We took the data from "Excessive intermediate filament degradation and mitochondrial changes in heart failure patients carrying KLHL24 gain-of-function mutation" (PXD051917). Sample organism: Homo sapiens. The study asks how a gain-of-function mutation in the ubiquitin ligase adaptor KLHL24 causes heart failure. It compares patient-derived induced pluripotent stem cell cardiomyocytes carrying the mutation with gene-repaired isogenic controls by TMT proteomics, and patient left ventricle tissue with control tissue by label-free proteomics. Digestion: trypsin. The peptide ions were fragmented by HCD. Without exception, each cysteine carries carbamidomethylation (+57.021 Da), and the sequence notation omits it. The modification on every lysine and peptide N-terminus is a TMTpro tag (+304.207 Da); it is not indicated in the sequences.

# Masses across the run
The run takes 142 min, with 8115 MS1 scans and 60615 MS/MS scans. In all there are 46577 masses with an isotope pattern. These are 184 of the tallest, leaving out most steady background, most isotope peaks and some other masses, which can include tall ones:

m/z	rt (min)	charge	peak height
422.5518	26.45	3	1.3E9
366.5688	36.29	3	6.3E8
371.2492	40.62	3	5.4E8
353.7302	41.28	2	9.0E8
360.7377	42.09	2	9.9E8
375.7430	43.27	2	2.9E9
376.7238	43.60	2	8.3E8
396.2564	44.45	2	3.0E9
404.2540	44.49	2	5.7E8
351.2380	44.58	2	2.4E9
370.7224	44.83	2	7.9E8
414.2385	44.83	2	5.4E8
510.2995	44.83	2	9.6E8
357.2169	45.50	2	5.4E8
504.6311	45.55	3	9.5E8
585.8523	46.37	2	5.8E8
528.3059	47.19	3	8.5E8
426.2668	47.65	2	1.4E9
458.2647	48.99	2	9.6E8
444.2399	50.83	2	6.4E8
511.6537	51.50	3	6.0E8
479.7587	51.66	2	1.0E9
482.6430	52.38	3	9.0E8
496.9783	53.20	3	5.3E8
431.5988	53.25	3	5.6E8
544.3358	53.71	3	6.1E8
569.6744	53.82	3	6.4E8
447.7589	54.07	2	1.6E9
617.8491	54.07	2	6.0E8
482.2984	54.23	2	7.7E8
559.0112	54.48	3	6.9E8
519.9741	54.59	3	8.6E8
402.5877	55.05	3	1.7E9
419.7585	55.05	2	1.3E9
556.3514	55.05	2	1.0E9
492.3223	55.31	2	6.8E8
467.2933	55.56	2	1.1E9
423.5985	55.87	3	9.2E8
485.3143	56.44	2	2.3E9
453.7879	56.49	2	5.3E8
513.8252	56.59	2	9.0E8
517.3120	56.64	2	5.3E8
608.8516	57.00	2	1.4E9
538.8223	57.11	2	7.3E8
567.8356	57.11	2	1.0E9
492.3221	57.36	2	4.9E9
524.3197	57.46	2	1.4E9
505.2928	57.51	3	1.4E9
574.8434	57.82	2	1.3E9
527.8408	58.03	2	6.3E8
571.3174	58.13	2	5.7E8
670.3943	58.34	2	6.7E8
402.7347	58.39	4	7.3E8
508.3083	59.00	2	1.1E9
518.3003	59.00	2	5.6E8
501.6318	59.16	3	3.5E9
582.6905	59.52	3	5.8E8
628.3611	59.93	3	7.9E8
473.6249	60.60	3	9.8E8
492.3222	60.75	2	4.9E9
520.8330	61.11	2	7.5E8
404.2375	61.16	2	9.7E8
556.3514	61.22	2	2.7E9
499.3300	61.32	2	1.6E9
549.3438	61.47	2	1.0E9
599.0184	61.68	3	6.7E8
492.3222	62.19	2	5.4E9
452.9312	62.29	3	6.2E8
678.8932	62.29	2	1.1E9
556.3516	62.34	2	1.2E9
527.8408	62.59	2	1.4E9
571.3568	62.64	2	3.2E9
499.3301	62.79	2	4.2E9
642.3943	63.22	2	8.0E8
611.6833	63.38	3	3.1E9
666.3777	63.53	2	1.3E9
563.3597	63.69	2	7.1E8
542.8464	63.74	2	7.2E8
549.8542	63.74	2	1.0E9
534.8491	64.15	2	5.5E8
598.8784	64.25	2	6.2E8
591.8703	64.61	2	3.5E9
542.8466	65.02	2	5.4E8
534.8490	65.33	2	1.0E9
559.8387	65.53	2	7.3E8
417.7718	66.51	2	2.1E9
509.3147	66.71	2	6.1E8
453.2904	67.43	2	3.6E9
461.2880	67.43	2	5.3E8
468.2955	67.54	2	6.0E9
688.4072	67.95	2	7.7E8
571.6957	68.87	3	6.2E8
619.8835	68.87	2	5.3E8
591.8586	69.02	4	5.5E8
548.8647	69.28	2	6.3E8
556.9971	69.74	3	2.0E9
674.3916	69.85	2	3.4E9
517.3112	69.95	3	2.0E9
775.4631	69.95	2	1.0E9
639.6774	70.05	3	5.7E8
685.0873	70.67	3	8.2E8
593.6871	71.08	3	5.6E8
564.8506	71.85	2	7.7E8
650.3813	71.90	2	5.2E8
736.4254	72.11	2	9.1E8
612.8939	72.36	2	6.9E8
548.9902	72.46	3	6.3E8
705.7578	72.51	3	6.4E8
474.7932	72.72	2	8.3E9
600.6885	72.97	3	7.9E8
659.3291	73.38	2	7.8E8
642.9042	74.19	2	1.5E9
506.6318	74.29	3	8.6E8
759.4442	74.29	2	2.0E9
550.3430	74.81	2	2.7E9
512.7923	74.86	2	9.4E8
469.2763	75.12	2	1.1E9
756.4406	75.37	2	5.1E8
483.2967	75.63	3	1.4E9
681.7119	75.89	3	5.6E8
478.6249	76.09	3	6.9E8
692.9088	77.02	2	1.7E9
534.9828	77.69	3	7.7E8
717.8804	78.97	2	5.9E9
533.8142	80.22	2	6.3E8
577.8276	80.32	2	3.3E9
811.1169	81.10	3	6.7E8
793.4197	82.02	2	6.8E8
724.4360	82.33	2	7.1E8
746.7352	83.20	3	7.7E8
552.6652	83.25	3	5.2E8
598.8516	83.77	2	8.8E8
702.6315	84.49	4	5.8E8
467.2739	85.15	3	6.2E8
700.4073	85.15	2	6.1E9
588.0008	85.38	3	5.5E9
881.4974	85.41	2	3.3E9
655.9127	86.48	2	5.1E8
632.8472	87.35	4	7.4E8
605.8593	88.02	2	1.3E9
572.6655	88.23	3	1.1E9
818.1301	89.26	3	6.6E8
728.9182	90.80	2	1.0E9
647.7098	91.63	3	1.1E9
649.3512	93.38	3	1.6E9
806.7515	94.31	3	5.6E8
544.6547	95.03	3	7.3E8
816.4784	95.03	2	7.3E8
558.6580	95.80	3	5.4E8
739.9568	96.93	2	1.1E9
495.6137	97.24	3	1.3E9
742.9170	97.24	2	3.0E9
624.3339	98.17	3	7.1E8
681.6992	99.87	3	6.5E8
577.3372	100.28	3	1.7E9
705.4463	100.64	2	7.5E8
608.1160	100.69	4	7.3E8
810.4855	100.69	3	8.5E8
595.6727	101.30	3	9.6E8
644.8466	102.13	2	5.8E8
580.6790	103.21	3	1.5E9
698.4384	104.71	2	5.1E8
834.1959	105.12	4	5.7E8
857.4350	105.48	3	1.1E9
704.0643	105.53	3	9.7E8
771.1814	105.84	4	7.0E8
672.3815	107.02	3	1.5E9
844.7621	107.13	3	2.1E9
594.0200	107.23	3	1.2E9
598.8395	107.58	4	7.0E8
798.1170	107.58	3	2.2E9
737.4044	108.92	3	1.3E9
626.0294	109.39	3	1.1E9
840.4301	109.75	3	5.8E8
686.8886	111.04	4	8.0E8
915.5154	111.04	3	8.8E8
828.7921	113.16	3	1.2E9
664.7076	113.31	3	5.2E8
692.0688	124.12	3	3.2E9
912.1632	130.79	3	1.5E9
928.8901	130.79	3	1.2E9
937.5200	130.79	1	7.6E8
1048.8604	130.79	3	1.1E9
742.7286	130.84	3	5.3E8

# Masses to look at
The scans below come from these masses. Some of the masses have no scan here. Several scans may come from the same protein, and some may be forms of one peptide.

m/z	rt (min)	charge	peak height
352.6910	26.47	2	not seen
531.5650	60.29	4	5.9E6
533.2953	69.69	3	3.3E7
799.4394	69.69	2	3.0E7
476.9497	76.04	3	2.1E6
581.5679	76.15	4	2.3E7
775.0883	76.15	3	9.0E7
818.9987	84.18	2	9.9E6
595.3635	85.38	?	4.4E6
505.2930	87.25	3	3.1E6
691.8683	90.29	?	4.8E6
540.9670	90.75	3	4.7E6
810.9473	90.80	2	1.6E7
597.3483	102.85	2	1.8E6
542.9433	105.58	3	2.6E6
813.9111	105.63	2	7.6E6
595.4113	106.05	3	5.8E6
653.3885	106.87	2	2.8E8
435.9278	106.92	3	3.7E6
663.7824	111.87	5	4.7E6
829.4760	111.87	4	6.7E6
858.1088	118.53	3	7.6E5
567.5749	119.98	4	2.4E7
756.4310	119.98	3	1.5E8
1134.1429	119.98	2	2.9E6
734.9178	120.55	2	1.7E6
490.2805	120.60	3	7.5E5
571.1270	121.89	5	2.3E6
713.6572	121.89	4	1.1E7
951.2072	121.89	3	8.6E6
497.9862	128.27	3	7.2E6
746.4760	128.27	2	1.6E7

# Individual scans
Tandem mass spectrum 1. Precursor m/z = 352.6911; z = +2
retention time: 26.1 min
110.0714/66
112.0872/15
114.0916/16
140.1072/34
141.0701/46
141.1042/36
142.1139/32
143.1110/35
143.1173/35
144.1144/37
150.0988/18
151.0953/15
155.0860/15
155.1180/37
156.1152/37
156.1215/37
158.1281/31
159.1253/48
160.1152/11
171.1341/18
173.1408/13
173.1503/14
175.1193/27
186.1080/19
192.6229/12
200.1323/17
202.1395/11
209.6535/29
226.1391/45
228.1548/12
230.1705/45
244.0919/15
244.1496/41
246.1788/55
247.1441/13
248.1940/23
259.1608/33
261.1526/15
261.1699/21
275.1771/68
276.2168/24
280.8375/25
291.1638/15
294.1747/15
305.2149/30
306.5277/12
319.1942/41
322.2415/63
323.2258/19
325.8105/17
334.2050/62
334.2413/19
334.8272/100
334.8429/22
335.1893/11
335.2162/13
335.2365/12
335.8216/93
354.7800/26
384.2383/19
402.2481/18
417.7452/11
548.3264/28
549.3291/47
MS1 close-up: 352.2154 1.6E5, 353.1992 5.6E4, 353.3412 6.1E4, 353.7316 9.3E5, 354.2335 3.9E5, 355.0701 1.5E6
Best hit: unknown

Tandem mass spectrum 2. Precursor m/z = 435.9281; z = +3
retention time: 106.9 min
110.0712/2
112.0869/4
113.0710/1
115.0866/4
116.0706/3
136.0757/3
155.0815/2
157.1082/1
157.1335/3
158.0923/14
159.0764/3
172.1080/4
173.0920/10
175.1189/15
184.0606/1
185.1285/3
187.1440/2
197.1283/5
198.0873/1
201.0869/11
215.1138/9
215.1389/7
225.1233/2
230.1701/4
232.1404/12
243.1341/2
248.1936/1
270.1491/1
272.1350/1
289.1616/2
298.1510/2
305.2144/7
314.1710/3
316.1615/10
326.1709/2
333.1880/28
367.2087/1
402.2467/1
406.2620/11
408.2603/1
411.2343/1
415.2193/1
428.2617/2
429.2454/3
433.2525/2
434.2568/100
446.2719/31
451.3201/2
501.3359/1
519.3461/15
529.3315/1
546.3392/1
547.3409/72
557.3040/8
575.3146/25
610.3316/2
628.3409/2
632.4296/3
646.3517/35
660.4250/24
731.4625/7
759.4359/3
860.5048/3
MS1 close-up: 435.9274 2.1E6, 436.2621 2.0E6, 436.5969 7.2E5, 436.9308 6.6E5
Best hit: EILAELTGR
Probability: 0.99
Not ruled out: n/a
Peak labels:
ion	m/z
b1	434.2568
b2	547.3409
y6	646.3517
y4	446.2719
y3	333.1880
y5	575.3146
b3	660.4250
y1	175.1189
a2	519.3461
y1-NH3	158.0923
y2	232.1404
a1	406.2620
internal AE	201.0869
y3-NH3	316.1615
internal AE-CO	173.0920
y2-NH3	215.1138
y5-H2O	557.3040
internal LT	215.1389
tag ion	305.2144
b4	731.4625
internal LT-H2O	197.1283
Imm-R-NH3	112.0869
a3	632.4296
internal TG	159.0764
y7	759.4359
internal LA-CO	157.1335
internal LAE	314.1710
y4-NH3	429.2454
b5	860.5048
internal LA	185.1285
internal LT-CO	187.1440
internal EL	243.1341
y6-H2O	628.3409
y4-H2O	428.2617
internal EL-H2O	225.1233
y1-H2O	157.1082
internal AELT	415.2193
b2-H2O	529.3315

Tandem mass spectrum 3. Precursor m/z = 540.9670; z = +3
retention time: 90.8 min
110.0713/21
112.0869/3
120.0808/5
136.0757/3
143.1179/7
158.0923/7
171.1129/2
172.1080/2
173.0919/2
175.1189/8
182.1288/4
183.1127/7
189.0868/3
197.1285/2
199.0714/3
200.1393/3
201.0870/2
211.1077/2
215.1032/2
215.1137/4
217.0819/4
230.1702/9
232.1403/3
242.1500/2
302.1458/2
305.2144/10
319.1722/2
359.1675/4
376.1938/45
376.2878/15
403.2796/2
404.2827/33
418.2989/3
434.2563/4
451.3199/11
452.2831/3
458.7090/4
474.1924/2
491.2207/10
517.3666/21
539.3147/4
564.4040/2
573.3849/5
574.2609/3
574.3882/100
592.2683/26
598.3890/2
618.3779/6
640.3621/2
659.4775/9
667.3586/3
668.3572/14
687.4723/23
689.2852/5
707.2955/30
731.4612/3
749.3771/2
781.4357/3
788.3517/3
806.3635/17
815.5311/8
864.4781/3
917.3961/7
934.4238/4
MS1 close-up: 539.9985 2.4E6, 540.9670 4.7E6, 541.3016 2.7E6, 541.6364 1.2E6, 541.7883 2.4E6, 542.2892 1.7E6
Best hit: VLGIQVDTDGSGR
Probability: 0.99
Not ruled out: n/a
Peak labels:
ion	m/z
b3	574.3882
y4	376.1938
b1	404.2827
y7	707.2955
y6	592.2683
b4	687.4723
b2	517.3666
y8	806.3635
a1	376.2878
tag ion	305.2144
y5	491.2207
a4	659.4775
y1	175.1189
b5	815.5311
y1-NH3	158.0923
internal LG-CO	143.1179
y9-NH3	917.3961
y7-H2O	689.2852
internal DT	217.0819
y4-NH3	359.1675
y2-NH3	215.1137
y9	934.4238
y9-H2O²⁺	458.7090
Imm-R-NH3	112.0869
internal DT-CO	189.0868
internal DT-H2O	199.0714
y2	232.1403
y8-H2O	788.3517
y6-H2O	574.2609
y3-NH3	302.1458
internal VD	215.1032
internal LG	171.1129
y5-NH3	474.1924
y3	319.1722
internal IQ	242.1500

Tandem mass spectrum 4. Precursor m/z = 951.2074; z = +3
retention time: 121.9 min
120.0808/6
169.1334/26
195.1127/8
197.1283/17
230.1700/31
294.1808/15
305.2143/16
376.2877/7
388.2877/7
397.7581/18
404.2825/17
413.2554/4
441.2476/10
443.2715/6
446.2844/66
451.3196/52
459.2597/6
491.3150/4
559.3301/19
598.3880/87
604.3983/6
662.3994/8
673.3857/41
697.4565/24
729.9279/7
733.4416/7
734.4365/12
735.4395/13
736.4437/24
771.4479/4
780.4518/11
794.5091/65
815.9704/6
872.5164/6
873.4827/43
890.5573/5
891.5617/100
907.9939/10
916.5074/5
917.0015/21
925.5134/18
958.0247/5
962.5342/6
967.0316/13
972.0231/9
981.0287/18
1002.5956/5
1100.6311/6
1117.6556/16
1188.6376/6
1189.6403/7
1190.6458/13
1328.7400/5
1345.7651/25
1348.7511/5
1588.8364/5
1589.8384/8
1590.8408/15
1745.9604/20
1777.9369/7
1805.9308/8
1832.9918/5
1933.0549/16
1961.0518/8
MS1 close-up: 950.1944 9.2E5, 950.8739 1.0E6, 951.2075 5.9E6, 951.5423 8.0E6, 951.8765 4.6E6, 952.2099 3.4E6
Best hit: VSLERLDLDLTADSQPPVFK
Probability: 0.99
Not ruled out: n/a
Peak labels:
ion	m/z
y5	891.5617
y2	598.3880
y5²⁺	446.2844
y4	794.5091
y1	451.3196
b13²⁺	873.4827
b9²⁺	673.3857
internal PV-CO	169.1334
b9	1345.7651
y3	697.4565
b14²⁺	917.0015
b13	1745.9604
b7²⁺	559.3301
b15²⁺	981.0287
y4²⁺	397.7581
b1	404.2825
internal PV	197.1283
a15	1933.0549
tag ion	305.2143
b7	1117.6556
internal PPV	294.1808
b11²⁺	780.4518
internal PPVF	441.2476
b14-H2O²⁺	907.9939
b15-H2O²⁺	972.0231
b15	1961.0518
internal PP	195.1127
b10²⁺	729.9279
b4	733.4416
a1	376.2877
b12²⁺	815.9704
b7-NH3	1100.6311
Imm-F	120.0808
b3	604.3983
b5-NH3	872.5164
b14	1832.9918
b9-NH3	1328.7400
y6-NH3	1002.5956
b2	491.3150
b11-H2O²⁺	771.4479

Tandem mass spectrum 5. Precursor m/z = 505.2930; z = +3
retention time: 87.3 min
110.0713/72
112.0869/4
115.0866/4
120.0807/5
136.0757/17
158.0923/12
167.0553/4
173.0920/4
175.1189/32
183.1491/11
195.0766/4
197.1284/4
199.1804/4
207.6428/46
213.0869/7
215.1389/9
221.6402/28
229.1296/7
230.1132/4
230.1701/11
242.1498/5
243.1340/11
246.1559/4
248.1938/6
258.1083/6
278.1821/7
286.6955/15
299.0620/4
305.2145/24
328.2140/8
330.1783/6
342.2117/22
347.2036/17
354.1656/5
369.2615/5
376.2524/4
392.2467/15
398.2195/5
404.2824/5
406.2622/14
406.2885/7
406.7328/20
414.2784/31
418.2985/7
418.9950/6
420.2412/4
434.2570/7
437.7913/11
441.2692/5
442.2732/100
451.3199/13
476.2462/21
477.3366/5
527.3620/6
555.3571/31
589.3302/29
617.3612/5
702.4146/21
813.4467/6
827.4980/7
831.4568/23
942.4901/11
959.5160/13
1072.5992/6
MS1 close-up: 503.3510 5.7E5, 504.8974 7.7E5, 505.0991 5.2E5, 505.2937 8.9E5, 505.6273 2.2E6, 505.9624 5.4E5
Best hit: HLQELLETAR
Probability: 0.99
Not ruled out: n/a
Peak labels:
ion	m/z
b1	442.2732
Imm-H	110.0713
y1	175.1189
a1	414.2784
b2	555.3571
y5	589.3302
b1²⁺	221.6402
tag ion	305.2145
y7	831.4568
b3²⁺	342.2117
y4	476.2462
y6	702.4146
b4²⁺	406.7328
y3	347.2036
y8	959.5160
y1-NH3	158.0923
internal EL	243.1340
y8-NH3	942.4901
internal EL-CO	215.1389
b2²⁺	278.1821
y2-NH3	229.1296
a2	527.3620
internal QE	258.1083
y7-H2O	813.4467
y3-NH3	330.1783
y9	1072.5992
internal LQ	242.1498
b4-NH3²⁺	398.2195
internal TA	173.0920
y2	246.1559
Imm-R-NH3	112.0869
y4-NH3²⁺	230.1132

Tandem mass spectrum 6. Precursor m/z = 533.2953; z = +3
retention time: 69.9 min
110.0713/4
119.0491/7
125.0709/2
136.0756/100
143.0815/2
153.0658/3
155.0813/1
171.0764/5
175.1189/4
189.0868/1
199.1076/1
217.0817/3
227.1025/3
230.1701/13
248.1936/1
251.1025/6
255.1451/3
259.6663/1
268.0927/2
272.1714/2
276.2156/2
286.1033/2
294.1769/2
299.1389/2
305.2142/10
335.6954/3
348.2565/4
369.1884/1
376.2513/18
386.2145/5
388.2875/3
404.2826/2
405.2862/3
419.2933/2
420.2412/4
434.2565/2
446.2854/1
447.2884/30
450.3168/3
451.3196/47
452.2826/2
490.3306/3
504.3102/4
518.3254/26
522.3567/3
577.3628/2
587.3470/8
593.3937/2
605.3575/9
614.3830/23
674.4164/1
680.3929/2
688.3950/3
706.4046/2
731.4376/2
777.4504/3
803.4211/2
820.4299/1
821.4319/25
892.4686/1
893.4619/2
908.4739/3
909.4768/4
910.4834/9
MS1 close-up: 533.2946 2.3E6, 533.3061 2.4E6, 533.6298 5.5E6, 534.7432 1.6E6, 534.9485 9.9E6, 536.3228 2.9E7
Best hit: AAASTDYYK
Probability: 0.99
Not ruled out: n/a
Peak labels:
ion	m/z
Imm-Y	136.0756
y1	451.3196
b2	447.2884
b3	518.3254
b6	821.4319
y2	614.3830
b1	376.2513
tag ion	305.2142
b4	605.3575
b4-H2O	587.3470
internal ST-H2O	171.0764
a1	348.2565
a3	490.3306
internal TD	217.0817
b5-H2O	688.3950
y3	777.4504
b5	706.4046
a2	419.2933
b6-H2O	803.4211
internal AA	143.0815
a4	577.3628
y4	892.4686
internal ST	189.0868

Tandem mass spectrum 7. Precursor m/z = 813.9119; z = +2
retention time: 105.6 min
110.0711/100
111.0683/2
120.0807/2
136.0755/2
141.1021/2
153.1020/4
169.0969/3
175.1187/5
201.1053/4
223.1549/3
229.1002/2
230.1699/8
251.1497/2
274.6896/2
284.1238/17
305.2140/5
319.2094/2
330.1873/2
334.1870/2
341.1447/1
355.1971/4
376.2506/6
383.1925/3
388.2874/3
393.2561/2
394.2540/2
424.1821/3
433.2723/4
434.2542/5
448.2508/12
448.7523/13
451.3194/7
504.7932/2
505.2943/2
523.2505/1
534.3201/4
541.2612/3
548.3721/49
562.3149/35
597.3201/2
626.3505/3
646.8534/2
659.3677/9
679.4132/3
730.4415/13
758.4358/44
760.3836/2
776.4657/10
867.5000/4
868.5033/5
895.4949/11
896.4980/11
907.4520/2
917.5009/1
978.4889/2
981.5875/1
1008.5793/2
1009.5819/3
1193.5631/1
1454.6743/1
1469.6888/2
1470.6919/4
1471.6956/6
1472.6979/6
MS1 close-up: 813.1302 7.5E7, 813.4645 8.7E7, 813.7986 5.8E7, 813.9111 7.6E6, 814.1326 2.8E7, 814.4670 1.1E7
Best hit: EYYFAITMER
Probability: 0.90
Not ruled out: n/a
Peak labels:
ion	m/z
tag ion	305.2140
y1	175.1187
b1	434.2542
b3	760.3836
Imm-F	120.0807
b5	978.4889
b4	907.4520
Imm-Y	136.0755
b2	597.3201
y9	1193.5631
Probably co-isolated: AGEPVHIPADVTGLPMPK [z=3] - b2 433.2723, y1 451.3194, y2 548.3721, b3 562.3149, b4 659.3677, y3 679.4132, b5 758.4358, y4 776.4657, b6 895.4949, b7 1008.5793

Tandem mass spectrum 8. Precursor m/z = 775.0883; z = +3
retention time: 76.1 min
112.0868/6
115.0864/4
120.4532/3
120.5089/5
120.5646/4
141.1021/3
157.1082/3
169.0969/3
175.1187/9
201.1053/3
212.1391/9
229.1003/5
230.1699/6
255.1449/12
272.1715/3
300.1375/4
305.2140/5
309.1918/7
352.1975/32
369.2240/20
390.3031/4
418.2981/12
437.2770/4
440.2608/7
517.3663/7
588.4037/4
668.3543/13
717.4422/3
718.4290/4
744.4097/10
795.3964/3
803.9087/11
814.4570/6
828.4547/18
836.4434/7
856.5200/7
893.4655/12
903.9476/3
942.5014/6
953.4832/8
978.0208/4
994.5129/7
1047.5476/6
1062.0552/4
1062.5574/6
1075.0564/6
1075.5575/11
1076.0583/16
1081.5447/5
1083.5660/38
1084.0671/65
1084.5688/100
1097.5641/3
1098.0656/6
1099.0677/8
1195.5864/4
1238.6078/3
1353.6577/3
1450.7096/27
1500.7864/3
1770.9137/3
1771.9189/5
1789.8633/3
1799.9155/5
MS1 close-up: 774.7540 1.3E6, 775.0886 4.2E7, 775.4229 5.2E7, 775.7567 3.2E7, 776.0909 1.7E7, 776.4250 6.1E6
Best hit: IVAERPGTNSTGPAPMAPPR
Probability: 0.99
Not ruled out: n/a
Peak labels:
ion	m/z
y3-NH3	352.1975
y15	1450.7096
y3	369.2240
b14²⁺	828.4547
y6	668.3543
y9	893.4655
y2-NH3	255.1449
b1	418.2981
y16²⁺	803.9087
b12²⁺	744.4097
y1	175.1187
y19²⁺	953.4832
b5-NH3	856.5200
y8	836.4434
b2	517.3663
y10	994.5129
y4	440.2608
Imm-R-NH3	112.0868
b16²⁺	942.5014
y11	1081.5447
internal PM	229.1003
tag ion	305.2140
b3	588.4037
b5²⁺	437.2770
y12	1195.5864
a1	390.3031
b17²⁺	978.0208
internal APM	300.1375
b4	717.4422
y2	272.1715
internal PA	169.0969
y18-NH3	1789.8633
internal PM-CO	201.1053
y1-H2O	157.1082
y18²⁺	903.9476
y16-NH3²⁺	795.3964
internal PA-CO	141.1021
y14	1353.6577

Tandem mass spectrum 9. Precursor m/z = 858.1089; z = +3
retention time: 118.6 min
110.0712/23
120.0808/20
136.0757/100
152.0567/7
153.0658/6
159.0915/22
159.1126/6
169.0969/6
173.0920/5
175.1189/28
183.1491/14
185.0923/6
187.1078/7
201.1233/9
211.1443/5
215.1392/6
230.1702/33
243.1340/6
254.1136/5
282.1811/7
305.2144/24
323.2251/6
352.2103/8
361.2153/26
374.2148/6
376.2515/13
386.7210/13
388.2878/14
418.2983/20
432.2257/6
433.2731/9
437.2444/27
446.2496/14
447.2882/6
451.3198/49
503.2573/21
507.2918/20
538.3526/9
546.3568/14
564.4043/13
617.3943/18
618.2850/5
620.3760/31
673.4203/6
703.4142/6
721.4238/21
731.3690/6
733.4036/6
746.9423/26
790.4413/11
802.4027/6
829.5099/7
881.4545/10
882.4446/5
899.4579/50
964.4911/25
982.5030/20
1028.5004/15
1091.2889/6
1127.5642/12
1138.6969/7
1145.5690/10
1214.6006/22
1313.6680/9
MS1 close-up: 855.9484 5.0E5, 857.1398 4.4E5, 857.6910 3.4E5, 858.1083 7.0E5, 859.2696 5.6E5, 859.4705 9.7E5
Best hit: AMLTCTYLVSVEPALDEQAR selected as M+1
Probability: 0.99
Not ruled out: n/a
Peak labels:
ion	m/z
Imm-Y	136.0757
y8	899.4579
b3	620.3760
y1	175.1189
b6-H2O	964.4911
tag ion	305.2144
y11	1214.6006
y4	503.2573
b4	721.4238
b6	982.5030
b2	507.2918
y9	1028.5004
b1	376.2515
y10	1127.5642
b7	1145.5690
b5	881.4545
y12	1313.6680
internal VS	187.1078
internal PAL	282.1811
internal PA	169.0969
y3	374.2148
y6	731.3690
internal VS-CO	159.1126
y7	802.4027
internal LT	215.1392
b4-H2O	703.4142
y5	618.2850

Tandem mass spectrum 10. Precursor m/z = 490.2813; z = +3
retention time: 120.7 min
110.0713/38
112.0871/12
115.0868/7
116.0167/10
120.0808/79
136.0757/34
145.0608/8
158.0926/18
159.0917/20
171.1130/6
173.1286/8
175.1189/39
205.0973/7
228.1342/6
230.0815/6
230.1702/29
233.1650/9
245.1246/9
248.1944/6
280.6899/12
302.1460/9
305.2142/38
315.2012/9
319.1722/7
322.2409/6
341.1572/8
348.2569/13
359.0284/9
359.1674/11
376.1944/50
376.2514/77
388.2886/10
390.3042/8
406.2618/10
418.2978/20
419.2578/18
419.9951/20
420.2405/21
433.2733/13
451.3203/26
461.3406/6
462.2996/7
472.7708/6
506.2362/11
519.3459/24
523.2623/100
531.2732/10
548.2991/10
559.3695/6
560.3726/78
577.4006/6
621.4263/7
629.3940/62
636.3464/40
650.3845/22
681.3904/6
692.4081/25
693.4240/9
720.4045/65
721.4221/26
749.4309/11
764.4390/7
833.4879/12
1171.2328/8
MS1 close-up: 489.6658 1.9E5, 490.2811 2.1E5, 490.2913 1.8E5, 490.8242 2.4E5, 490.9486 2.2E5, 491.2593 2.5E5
Best hit: AIACLLFGGSR
Probability: 0.99
Not ruled out: n/a
Peak labels:
ion	m/z
y5	523.2623
Imm-F	120.0808
b3	560.3726
b1	376.2514
b4	720.4045
y4	376.1944
y6	636.3464
y1	175.1189
tag ion	305.2142
a4	692.4081
y1-NH3	158.0926
a1	348.2569
b5	833.4879
Imm-R-NH3	112.0871
y7	749.4309
y4-NH3	359.1674
y5-NH3	506.2362
y2-NH3	245.1246
y3-NH3	302.1460
internal GS	145.0608
internal FG	205.0973
y3	319.1722
a2	461.3406

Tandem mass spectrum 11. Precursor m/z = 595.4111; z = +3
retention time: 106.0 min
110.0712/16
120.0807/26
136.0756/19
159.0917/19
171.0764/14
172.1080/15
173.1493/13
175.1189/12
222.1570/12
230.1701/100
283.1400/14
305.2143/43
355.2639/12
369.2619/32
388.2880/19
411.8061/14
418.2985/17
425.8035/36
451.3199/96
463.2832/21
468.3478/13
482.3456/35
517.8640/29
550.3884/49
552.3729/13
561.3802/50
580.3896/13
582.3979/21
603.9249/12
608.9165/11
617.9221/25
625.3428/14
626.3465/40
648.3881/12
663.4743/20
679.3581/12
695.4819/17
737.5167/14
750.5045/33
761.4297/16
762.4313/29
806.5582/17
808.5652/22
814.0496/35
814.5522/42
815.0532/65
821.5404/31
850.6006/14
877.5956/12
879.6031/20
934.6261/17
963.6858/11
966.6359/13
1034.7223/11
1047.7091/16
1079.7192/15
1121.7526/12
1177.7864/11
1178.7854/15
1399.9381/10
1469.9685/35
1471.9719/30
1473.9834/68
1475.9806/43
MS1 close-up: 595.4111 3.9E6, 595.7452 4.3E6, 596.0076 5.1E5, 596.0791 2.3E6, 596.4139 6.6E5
Best hit: KLLASLVK
Probability: 0.99
Not ruled out: n/a
Peak labels:
ion	m/z
y1	451.3199
b5²⁺	561.3802
y2	550.3884
tag ion	305.2143
b2²⁺	425.8035
b3²⁺	482.3456
y4	750.5045
b1²⁺	369.2619
y5	821.5404
b4²⁺	517.8640
b6²⁺	617.9221
y3	663.4743
y6	934.6261
y7	1047.7091
b1	737.5167
b2	850.6006
b5-H2O²⁺	552.3729
b5	1121.7526
b6-H2O²⁺	608.9165
b3	963.6858
b4	1034.7223

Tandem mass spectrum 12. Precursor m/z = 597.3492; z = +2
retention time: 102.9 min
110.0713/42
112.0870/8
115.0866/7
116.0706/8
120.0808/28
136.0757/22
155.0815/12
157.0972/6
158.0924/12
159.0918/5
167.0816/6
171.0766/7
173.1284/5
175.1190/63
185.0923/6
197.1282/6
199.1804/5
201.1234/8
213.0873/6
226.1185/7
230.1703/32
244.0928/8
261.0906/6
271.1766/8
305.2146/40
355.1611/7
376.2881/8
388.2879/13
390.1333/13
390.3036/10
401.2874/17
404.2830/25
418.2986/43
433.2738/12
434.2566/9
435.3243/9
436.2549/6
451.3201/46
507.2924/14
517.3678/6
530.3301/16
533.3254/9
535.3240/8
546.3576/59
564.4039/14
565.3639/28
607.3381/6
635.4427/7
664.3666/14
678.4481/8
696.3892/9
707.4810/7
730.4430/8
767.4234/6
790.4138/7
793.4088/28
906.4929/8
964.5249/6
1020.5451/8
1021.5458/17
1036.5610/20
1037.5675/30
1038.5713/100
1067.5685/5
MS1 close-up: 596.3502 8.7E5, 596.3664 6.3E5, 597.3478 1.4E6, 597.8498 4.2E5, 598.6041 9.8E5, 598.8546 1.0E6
Best hit: VMEELLR
Probability: 0.99
Not ruled out: n/a
Peak labels:
ion	m/z
y1	175.1190
tag ion	305.2146
b4	793.4088
b1	404.2830
y3	401.2874
y4	530.3301
b3	664.3666
internal MEE	390.1333
y1-NH3	158.0924
y2-NH3	271.1766
a1	376.2881
b5	906.4929
b2	535.3240
Imm-R-NH3	112.0870
y6	790.4138

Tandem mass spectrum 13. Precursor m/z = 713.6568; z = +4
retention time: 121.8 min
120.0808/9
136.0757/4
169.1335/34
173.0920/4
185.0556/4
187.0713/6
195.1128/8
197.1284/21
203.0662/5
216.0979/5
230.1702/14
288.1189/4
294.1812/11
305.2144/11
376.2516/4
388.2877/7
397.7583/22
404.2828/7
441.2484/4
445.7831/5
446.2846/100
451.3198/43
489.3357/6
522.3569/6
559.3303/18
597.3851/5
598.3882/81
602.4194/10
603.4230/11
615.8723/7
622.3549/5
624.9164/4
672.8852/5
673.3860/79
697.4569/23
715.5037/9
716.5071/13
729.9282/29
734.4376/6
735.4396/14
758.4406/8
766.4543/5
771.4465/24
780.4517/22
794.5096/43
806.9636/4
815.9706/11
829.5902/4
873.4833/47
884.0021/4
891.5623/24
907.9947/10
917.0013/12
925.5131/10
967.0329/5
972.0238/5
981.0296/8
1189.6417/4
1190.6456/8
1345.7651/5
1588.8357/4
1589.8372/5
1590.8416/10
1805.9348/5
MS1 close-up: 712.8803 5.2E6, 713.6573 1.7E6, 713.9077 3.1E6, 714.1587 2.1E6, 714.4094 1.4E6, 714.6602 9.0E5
Same neutral mass as scan 4, at another charge and at about the same time. Shared peaks include that scan's b15²⁺, y1, y2, y3, y4, y4²⁺, y5 and y5²⁺.
Best hit: VSLERLDLDLTADSQPPVFK
Probability: 0.99
Not ruled out: n/a
Peak labels:
ion	m/z
y5²⁺	446.2846
y2	598.3882
b9²⁺	673.3860
b13²⁺	873.4833
y4	794.5096
y1	451.3198
internal PV-CO	169.1335
b10²⁺	729.9282
b11-H2O²⁺	771.4465
y5	891.5623
y3	697.4569
b11²⁺	780.4517
y4²⁺	397.7583
internal PV	197.1284
b7²⁺	559.3303
b14²⁺	917.0013
b12²⁺	815.9706
internal PPV	294.1812
tag ion	305.2144
b14-H2O²⁺	907.9947
Imm-F	120.0808
b15²⁺	981.0296
internal PP	195.1128
b1	404.2828
b8²⁺	615.8723
internal AD	187.0713
b9	1345.7651
internal DS	203.0662
internal SQ	216.0979
b15-H2O²⁺	972.0238
internal TAD	288.1189
internal TA	173.0920
internal PPVF	441.2484
b12-H2O²⁺	806.9636
internal DS-H2O	185.0556

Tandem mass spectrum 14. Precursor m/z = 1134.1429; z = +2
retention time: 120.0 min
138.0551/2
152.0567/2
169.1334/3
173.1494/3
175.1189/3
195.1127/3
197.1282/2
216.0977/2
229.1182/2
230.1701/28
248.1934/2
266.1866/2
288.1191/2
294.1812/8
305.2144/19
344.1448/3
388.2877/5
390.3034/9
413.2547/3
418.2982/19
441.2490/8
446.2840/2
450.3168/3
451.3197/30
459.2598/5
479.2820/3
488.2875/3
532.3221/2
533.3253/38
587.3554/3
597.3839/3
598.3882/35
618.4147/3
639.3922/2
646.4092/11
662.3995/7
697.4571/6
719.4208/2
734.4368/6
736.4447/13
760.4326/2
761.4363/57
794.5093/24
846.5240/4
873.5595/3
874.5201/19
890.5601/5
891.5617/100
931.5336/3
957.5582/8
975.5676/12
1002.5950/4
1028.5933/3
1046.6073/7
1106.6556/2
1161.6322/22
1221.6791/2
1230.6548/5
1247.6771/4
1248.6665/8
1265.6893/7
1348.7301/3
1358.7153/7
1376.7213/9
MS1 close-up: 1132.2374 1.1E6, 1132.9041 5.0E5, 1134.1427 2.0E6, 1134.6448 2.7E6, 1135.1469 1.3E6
Against scan 13, this peptide measures about 584.33 Da lighter. Recurring here: that scan's y1, y2, y3, y4 and y5. Shifted by that mass: scan 13's b9 to 761.4363 (b4 here).
Best hit: LDLDLTADSQPPVFK
Probability: 0.99
Not ruled out: n/a
Peak labels:
ion	m/z
y5	891.5617
b4	761.4363
b2	533.3253
y2	598.3882
y1	451.3197
y4	794.5093
b8	1161.6322
b1	418.2982
b5	874.5201
tag ion	305.2144
b6	975.5676
b3	646.4092
b10	1376.7213
a1	390.3034
b6-H2O	957.5582
internal PPV	294.1812
b9	1248.6665
internal PPVF	441.2490
b7	1046.6073
b10-H2O	1358.7153
y3	697.4571
b9-H2O	1230.6548
y6-NH3	1002.5950
a5	846.5240
b7-H2O	1028.5933
a3	618.4147
a10	1348.7301
internal DLD	344.1448
internal PP	195.1127
internal PV-CO	169.1334
y7	1106.6556
internal PV	197.1282
y8	1221.6791
internal DL	229.1182
internal SQ	216.0977
internal TAD	288.1191

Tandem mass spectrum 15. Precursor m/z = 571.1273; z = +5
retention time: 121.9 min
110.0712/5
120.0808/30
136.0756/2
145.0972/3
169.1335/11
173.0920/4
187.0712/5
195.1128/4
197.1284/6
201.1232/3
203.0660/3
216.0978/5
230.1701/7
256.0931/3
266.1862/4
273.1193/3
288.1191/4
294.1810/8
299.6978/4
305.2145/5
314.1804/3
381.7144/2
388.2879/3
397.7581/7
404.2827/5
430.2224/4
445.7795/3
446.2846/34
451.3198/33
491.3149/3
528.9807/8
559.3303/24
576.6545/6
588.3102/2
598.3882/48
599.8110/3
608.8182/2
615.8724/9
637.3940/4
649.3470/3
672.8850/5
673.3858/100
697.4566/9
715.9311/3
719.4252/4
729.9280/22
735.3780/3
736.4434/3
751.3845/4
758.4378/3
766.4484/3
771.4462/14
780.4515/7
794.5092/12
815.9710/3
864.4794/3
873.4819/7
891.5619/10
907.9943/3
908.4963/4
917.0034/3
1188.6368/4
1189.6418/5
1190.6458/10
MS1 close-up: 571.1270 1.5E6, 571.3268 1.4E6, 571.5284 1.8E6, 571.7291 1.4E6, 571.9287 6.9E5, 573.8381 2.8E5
The same neutral mass as scan 4, in a different charge state and at about the same time. Recurring here: that scan's b14²⁺, y1, y2, y3, y4, y4²⁺, y5 and y5²⁺.
Best hit: VSLERLDLDLTADSQPPVFK
Probability: 0.99
Not ruled out: n/a
Peak labels:
ion	m/z
b9²⁺	673.3858
y2	598.3882
y5²⁺	446.2846
y1	451.3198
Imm-F	120.0808
b7²⁺	559.3303
b10²⁺	729.9280
b11-H2O²⁺	771.4462
y4	794.5092
internal PV-CO	169.1335
y5	891.5619
b8²⁺	615.8724
y3	697.4566
internal PPV	294.1810
b13²⁺	873.4819
y4²⁺	397.7581
b11²⁺	780.4515
internal PV	197.1284
internal AD	187.0712
tag ion	305.2145
b1	404.2827
internal SQ	216.0978
y2²⁺	299.6978
internal TA	173.0920
b14-H2O²⁺ M+1	908.4963
internal TAD	288.1191
internal PP	195.1128
b12²⁺	815.9710
b2	491.3149
internal DS	203.0660
internal TA-CO	145.0972
b14²⁺	917.0034
b13-H2O²⁺	864.4794
b14-H2O²⁺	907.9943
internal SL	201.1232

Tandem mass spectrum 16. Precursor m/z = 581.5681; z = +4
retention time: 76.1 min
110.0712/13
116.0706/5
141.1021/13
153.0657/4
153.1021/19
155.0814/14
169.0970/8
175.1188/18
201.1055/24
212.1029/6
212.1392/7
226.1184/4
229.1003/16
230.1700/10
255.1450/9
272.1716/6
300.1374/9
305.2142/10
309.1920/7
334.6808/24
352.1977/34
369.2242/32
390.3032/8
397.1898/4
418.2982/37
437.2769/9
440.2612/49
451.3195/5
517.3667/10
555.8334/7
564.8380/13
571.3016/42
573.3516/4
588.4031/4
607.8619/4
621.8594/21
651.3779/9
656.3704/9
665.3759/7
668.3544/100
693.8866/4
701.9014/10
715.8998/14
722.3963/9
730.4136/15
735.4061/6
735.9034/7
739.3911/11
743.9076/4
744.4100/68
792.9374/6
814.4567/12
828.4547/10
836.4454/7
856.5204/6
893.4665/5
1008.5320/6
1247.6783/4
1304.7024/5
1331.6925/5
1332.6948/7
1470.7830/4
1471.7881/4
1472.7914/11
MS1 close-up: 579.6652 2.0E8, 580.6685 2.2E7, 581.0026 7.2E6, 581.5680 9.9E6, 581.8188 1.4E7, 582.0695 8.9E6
The same neutral mass as scan 8, at another charge and at about the same time. Recurring here: that scan's b14²⁺, y1, y2, y3, y4, y6, y8 and y9.
Best hit: IVAERPGTNSTGPAPMAPPR
Probability: 0.99
Not ruled out: n/a
Peak labels:
ion	m/z
y6	668.3544
b12²⁺	744.4100
y4	440.2612
y5	571.3016
b1	418.2982
y3-NH3	352.1977
y3	369.2242
internal PM-CO	201.1055
y6²⁺	334.6808
b9²⁺	621.8594
y1	175.1188
internal PM	229.1003
b11²⁺	715.8998
internal PG	155.0814
b8²⁺	564.8380
internal PA-CO	141.1021
y7	739.3911
tag ion	305.2142
b2	517.3667
b14²⁺	828.4547
y2-NH3	255.1450
b5²⁺	437.2769
internal APM	300.1374
b10-H2O²⁺	656.3704
a1	390.3032
internal PA	169.0970
b10²⁺	665.3759
b12-NH3²⁺	735.9034
y8	836.4454
b8-H2O²⁺	555.8334
b12-H2O²⁺	735.4061
b13²⁺	792.9374
y2	272.1716
b5-NH3	856.5204
y9	893.4665
b3	588.4031
b12-NH3 M+1	1471.7881
internal GPA	226.1184
internal PAPM	397.1898
b12-NH3	1470.7830

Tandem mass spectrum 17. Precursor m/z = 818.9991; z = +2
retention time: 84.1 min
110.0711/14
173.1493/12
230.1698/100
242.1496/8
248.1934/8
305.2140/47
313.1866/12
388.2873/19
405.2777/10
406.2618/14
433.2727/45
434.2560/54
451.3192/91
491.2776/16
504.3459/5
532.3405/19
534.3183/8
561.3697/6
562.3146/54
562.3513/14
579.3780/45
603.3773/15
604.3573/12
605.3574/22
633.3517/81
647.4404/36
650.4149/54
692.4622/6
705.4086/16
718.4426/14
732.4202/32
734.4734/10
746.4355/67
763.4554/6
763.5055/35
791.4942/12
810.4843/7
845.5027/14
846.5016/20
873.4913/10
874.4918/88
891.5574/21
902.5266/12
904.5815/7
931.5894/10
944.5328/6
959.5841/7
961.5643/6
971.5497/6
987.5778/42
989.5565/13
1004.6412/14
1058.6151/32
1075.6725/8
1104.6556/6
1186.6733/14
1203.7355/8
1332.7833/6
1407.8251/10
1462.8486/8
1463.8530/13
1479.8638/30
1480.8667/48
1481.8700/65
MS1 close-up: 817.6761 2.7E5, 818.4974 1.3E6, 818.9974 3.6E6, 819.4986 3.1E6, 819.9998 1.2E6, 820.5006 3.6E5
Best hit: EQALQLAQK
Probability: 0.99
Not ruled out: n/a
Peak labels:
ion	m/z
y1	451.3192
b5	874.4918
b3	633.3517
b4	746.4355
b2	562.3146
b1	434.2560
y3	650.4149
tag ion	305.2140
y2	579.3780
b6	987.5778
y4	763.5055
b7	1058.6151
a3	605.3574
y5	891.5574
a5	846.5016
y6	1004.6412
b8	1186.6733
a1	406.2618
a4	718.4426
y2-NH3	562.3513
internal QAL	313.1866
y7	1075.6725
a2	534.3183
y8	1203.7355
internal LQ	242.1496
prec-NH3²⁺	810.4843
a6	959.5841
y2-H2O	561.3697
Probably co-isolated: QVAELGSPVK [z=2] - b2 532.3405, b3 603.3773, y3 647.4404, b4 732.4202, y4 734.4734, y5 791.4942, b5 845.5027, b6 902.5266, y6 904.5815, b7 989.5565, y8 1104.6556

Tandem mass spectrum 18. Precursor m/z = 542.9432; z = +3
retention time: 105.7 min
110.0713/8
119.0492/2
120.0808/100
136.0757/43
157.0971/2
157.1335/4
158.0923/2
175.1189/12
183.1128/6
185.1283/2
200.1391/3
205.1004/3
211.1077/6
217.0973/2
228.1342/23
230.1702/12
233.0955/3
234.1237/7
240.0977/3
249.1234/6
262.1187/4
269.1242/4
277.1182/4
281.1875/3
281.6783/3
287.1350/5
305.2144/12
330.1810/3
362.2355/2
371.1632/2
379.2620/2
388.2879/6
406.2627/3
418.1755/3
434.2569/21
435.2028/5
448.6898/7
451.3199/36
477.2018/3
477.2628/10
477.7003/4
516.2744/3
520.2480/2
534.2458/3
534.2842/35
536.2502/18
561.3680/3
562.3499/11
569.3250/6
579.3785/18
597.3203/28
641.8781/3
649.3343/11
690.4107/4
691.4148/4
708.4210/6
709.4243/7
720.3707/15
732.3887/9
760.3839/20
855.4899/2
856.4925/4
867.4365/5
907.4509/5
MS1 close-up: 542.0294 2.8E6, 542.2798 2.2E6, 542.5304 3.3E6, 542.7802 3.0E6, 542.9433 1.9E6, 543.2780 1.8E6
Same neutral mass as scan 7, in a different charge state and at about the same time. Shared peaks include that scan's b1, b2, b3, b4 and y1.
Best hit: EYYFAITMER
Probability: 0.99
Not ruled out: n/a
Peak labels:
ion	m/z
Imm-F	120.0808
Imm-Y	136.0757
b2	597.3203
b1	434.2569
b3	760.3839
y4	536.2502
y6	720.3707
y1	175.1189
tag ion	305.2144
y5	649.3343
a3	732.3887
a2	569.3250
y3	435.2028
y2-NH3	287.1350
b4	907.4509
y7	867.4365
internal AI-CO	157.1335
internal TM	233.0955
y3-NH3	418.1755
a1	406.2627
internal TM-CO	205.1004
y1-NH3	158.0923
internal AI	185.1283

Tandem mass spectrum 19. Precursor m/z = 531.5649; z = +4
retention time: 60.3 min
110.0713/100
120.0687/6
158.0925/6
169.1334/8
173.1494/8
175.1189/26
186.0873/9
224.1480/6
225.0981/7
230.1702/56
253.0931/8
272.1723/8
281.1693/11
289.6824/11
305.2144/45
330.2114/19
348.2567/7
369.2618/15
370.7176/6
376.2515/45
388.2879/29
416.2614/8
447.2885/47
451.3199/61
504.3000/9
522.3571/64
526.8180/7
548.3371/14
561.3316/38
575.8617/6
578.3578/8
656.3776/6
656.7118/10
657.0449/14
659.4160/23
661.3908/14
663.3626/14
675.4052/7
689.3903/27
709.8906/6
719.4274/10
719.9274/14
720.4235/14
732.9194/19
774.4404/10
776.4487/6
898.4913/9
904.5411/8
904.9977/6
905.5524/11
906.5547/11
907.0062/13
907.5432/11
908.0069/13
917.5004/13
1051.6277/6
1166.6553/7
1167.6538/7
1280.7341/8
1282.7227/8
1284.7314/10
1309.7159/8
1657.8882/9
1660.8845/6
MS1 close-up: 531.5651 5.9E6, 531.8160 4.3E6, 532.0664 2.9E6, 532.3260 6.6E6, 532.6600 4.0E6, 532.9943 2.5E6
Best hit: AANQLDKDHAK
Probability: 0.99
Not ruled out: n/a
Peak labels:
ion	m/z
Imm-H	110.0713
y2	522.3571
y1	451.3199
b2	447.2885
b1	376.2515
tag ion	305.2144
b3	561.3316
b4	689.3903
y3	659.4160
b8²⁺	732.9194
y3²⁺	330.2114
internal DK	548.3371
y6²⁺	661.3908
internal DKD	663.3626
b6	917.5004
y4	774.4404
internal AN	186.0873
internal DH	253.0931
internal DH-CO	225.0981
b7²⁺	675.4052
a1	348.2567
internal LDKD	776.4487
internal AN-CO	158.0925

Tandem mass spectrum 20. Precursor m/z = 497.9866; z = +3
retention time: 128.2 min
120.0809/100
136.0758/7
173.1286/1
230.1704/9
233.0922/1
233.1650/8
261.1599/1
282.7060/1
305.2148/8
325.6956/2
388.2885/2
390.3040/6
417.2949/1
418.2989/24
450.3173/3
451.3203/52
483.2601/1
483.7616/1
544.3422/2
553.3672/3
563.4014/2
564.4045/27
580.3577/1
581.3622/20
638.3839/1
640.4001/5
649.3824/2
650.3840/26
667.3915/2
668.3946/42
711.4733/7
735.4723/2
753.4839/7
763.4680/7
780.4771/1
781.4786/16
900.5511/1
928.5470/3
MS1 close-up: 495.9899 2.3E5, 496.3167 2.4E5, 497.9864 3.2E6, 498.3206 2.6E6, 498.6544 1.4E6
Best hit: LYSLFLK
Probability: 0.90
Not ruled out: LYSIFIK, probability 0.10
Leucine and isoleucine cannot be told apart here.
Peak labels, assuming the first:
ion	m/z
Imm-F	120.0809
y1	451.3203
b3	668.3946
y2	564.4045
b3-H2O	650.3840
b1	418.2989
b2	581.3622
b4	781.4786
internal LF-CO	233.1650
tag ion	305.2148
b4-H2O	763.4680
Imm-Y	136.0758
y3	711.4733
a4	753.4839
a1	390.3040
a3	640.4001
a2	553.3672
b5	928.5470
a5	900.5511
internal LF	261.1599
y2²⁺	282.7060

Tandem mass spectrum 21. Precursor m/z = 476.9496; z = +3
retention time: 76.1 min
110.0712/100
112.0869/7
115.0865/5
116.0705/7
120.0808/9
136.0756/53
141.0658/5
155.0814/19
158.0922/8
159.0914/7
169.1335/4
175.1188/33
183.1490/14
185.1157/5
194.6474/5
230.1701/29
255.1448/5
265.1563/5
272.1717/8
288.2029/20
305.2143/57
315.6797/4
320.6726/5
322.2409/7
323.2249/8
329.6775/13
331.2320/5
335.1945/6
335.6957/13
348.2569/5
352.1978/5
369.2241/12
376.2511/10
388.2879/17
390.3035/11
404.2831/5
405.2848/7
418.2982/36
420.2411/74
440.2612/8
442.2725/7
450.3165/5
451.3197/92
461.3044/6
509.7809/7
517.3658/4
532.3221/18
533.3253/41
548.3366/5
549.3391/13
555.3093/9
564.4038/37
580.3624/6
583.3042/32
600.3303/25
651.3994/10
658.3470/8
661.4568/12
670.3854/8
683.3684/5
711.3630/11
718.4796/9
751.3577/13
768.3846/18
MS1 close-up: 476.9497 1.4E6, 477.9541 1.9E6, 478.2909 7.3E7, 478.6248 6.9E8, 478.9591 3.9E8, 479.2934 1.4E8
Best hit: DYQGPLK
Probability: 0.99
Not ruled out: n/a
Peak labels:
ion	m/z
y1	451.3197
b1	420.2411
tag ion	305.2143
Imm-Y	136.0756
y2	564.4038
b2	583.3042
b4	768.3846
b4-NH3	751.3577
y3	661.4568
b3	711.3630
a2	555.3093
y4	718.4796
y3²⁺	331.2320
a3	683.3684

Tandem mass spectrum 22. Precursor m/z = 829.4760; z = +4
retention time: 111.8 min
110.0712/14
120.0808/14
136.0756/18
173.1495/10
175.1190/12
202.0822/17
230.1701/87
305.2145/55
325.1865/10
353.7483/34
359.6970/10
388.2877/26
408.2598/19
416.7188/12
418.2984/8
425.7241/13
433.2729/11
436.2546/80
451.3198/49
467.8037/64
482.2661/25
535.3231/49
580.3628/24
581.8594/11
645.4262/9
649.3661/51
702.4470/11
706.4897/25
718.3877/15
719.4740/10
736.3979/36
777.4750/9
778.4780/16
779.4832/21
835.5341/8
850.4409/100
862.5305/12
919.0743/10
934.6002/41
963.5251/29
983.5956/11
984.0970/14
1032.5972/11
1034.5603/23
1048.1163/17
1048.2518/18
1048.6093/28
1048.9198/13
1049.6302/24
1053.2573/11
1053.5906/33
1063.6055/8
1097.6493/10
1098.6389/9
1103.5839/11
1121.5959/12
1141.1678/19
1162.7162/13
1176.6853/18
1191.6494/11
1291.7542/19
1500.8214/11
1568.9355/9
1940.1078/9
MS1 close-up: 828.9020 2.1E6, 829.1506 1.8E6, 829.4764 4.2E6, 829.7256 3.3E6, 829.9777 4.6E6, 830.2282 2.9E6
Best hit: MVNSNLASVEELKEIDVEVRK
Probability: 0.99
Not ruled out: n/a
Peak labels:
ion	m/z
b5	850.4409
b1	436.2546
y5²⁺	467.8037
tag ion	305.2145
b3	649.3661
b2	535.3231
y1	451.3198
y5	934.6002
b4	736.3979
y3²⁺	353.7483
b6	963.5251
y12²⁺ M+1	1048.6093
y3	706.4897
y6	1049.6302
b7	1034.5603
y14²⁺	1141.1678
a1	408.2598
y8	1291.7542
y15²⁺	1176.6853
y12²⁺	1048.1163
internal NS	202.0822
b4-H2O	718.3877
y11²⁺ M+1	984.0970
y7	1162.7162
b8	1121.5959
y9²⁺	862.5305
y7²⁺	581.8594
b8-H2O	1103.5839
y6-NH3	1032.5972
y11²⁺	983.5956
y10²⁺	919.0743
y13²⁺	1097.6493
y4	835.5341

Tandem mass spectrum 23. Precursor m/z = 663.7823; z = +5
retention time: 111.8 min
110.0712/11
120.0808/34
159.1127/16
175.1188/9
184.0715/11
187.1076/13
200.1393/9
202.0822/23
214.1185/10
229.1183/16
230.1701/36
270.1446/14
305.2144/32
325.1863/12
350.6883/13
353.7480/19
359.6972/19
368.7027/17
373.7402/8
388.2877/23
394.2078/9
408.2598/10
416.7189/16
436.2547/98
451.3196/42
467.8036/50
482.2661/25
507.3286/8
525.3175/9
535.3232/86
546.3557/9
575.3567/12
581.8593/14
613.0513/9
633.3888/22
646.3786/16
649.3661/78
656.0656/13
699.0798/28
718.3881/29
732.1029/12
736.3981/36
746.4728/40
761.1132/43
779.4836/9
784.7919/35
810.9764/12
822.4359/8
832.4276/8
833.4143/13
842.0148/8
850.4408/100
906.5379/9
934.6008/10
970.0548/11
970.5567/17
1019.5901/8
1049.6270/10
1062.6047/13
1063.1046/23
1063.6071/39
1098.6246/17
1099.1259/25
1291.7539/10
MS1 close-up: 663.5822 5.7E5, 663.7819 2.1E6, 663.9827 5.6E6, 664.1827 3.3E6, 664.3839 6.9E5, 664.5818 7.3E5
The same neutral mass as scan 22, at another charge and at about the same time. The peaks in common include that scan's b5, y1, y3²⁺, y5, y5²⁺, y6, y7²⁺ and y8.
Best hit: MVNSNLASVEELKEIDVEVRK
Probability: 0.99
Not ruled out: n/a
Peak labels:
ion	m/z
b5	850.4408
b1	436.2547
b2	535.3232
b3	649.3661
y5²⁺	467.8036
y14³⁺	761.1132
y1	451.3196
b4	736.3981
y15³⁺	784.7919
tag ion	305.2144
b4-H2O	718.3881
y12³⁺	699.0798
internal NS	202.0822
y3²⁺	353.7480
internal SV-CO	159.1127
internal VE	229.1183
y8²⁺	646.3786
y7²⁺	581.8593
y11³⁺	656.0656
internal SV	187.1076
b5-NH3	833.4143
y9³⁺	575.3567
y13³⁺	732.1029
internal NS-H2O	184.0715
y5	934.6008
a1	408.2598
y8	1291.7539
y6	1049.6270
internal VN	214.1185
y10³⁺	613.0513
y6²⁺	525.3175
a2	507.3286
b5-H2O	832.4276

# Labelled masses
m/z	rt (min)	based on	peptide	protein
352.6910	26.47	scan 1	unknown	-
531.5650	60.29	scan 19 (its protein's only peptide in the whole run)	AANQLDKDHAK	MTSS2 (rests on one peptide)
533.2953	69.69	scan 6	AAASTDYYK	PDHA1
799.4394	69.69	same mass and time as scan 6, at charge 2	AAASTDYYK	PDHA1
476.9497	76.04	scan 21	DYQGPLK	ACLY
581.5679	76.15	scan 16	IVAERPGTNSTGPAPMAPPR	TRIM28
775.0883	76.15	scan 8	IVAERPGTNSTGPAPMAPPR	TRIM28
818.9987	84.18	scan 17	EQALQLAQK	SUCLA2
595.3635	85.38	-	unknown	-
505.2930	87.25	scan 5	HLQELLETAR	MROH1
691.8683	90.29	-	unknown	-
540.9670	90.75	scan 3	VLGIQVDTDGSGR	MCM5
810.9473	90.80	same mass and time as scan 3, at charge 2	VLGIQVDTDGSGR	MCM5
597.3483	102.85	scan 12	VMEELLR	MROH1
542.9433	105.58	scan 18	EYYFAITMER	SUCLA2
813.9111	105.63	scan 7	EYYFAITMER	SUCLA2
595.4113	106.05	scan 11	KLLASLVK	TRIM28
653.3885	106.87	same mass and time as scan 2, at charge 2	EILAELTGR	PDHA1
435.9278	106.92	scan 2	EILAELTGR	PDHA1
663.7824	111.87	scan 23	MVNSNLASVEELKEIDVEVRK	PDHA1
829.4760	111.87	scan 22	MVNSNLASVEELKEIDVEVRK	PDHA1
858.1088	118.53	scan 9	AMLTCTYLVSVEPALDEQAR selected as M+1	MROH1
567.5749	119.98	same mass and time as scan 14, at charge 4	LDLDLTADSQPPVFK	TRIM28
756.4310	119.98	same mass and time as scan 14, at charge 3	LDLDLTADSQPPVFK	TRIM28
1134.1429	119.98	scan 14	LDLDLTADSQPPVFK	TRIM28
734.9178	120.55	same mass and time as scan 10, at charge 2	AIACLLFGGSR	MCM5
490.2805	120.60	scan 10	AIACLLFGGSR	MCM5
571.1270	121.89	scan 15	VSLERLDLDLTADSQPPVFK	TRIM28
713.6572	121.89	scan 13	VSLERLDLDLTADSQPPVFK	TRIM28
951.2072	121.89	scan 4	VSLERLDLDLTADSQPPVFK	TRIM28
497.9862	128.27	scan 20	LYSLFLK	SUCLA2 (or a close relative)
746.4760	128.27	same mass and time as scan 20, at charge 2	LYSLFLK	SUCLA2 (or a close relative)

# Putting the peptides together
- Scans 2, 6, 22 and 23: 3 peptides of Pyruvate dehydrogenase E1 component subunit alpha, somatic form, mitochondrial (PDHA1, P08559). These scans cover residues 133-141, 236-244 and 324-344 of its 390 residues.
- Scans 3 and 10: 2 peptides of DNA replication licensing factor MCM5 (MCM5, P33992). These scans cover residues 296-308 and 352-362 of its 734 residues.
- Scans 4, 8, 11, 13, 14, 15 and 16: 4 peptides of Transcription intermediary factor 1-beta (TRIM28, Q13263). These scans cover residues 254-261, 408-427 and 488-507 of its 835 residues.
- Scans 5, 9 and 12: 3 peptides of Maestro heat-like repeat-containing protein family member 1 (MROH1, Q8NDA8). These scans cover residues 125-131, 668-677 and 844-863 of its 1641 residues.
- Scans 7, 17, 18 and 20: 3 peptides of Succinate--CoA ligase [ADP-forming] subunit beta, mitochondrial (SUCLA2, Q9P2R7). These scans cover residues 166-175, 217-225 and 243-249 of its 463 residues. 1 of the peptides could also come from a close relative.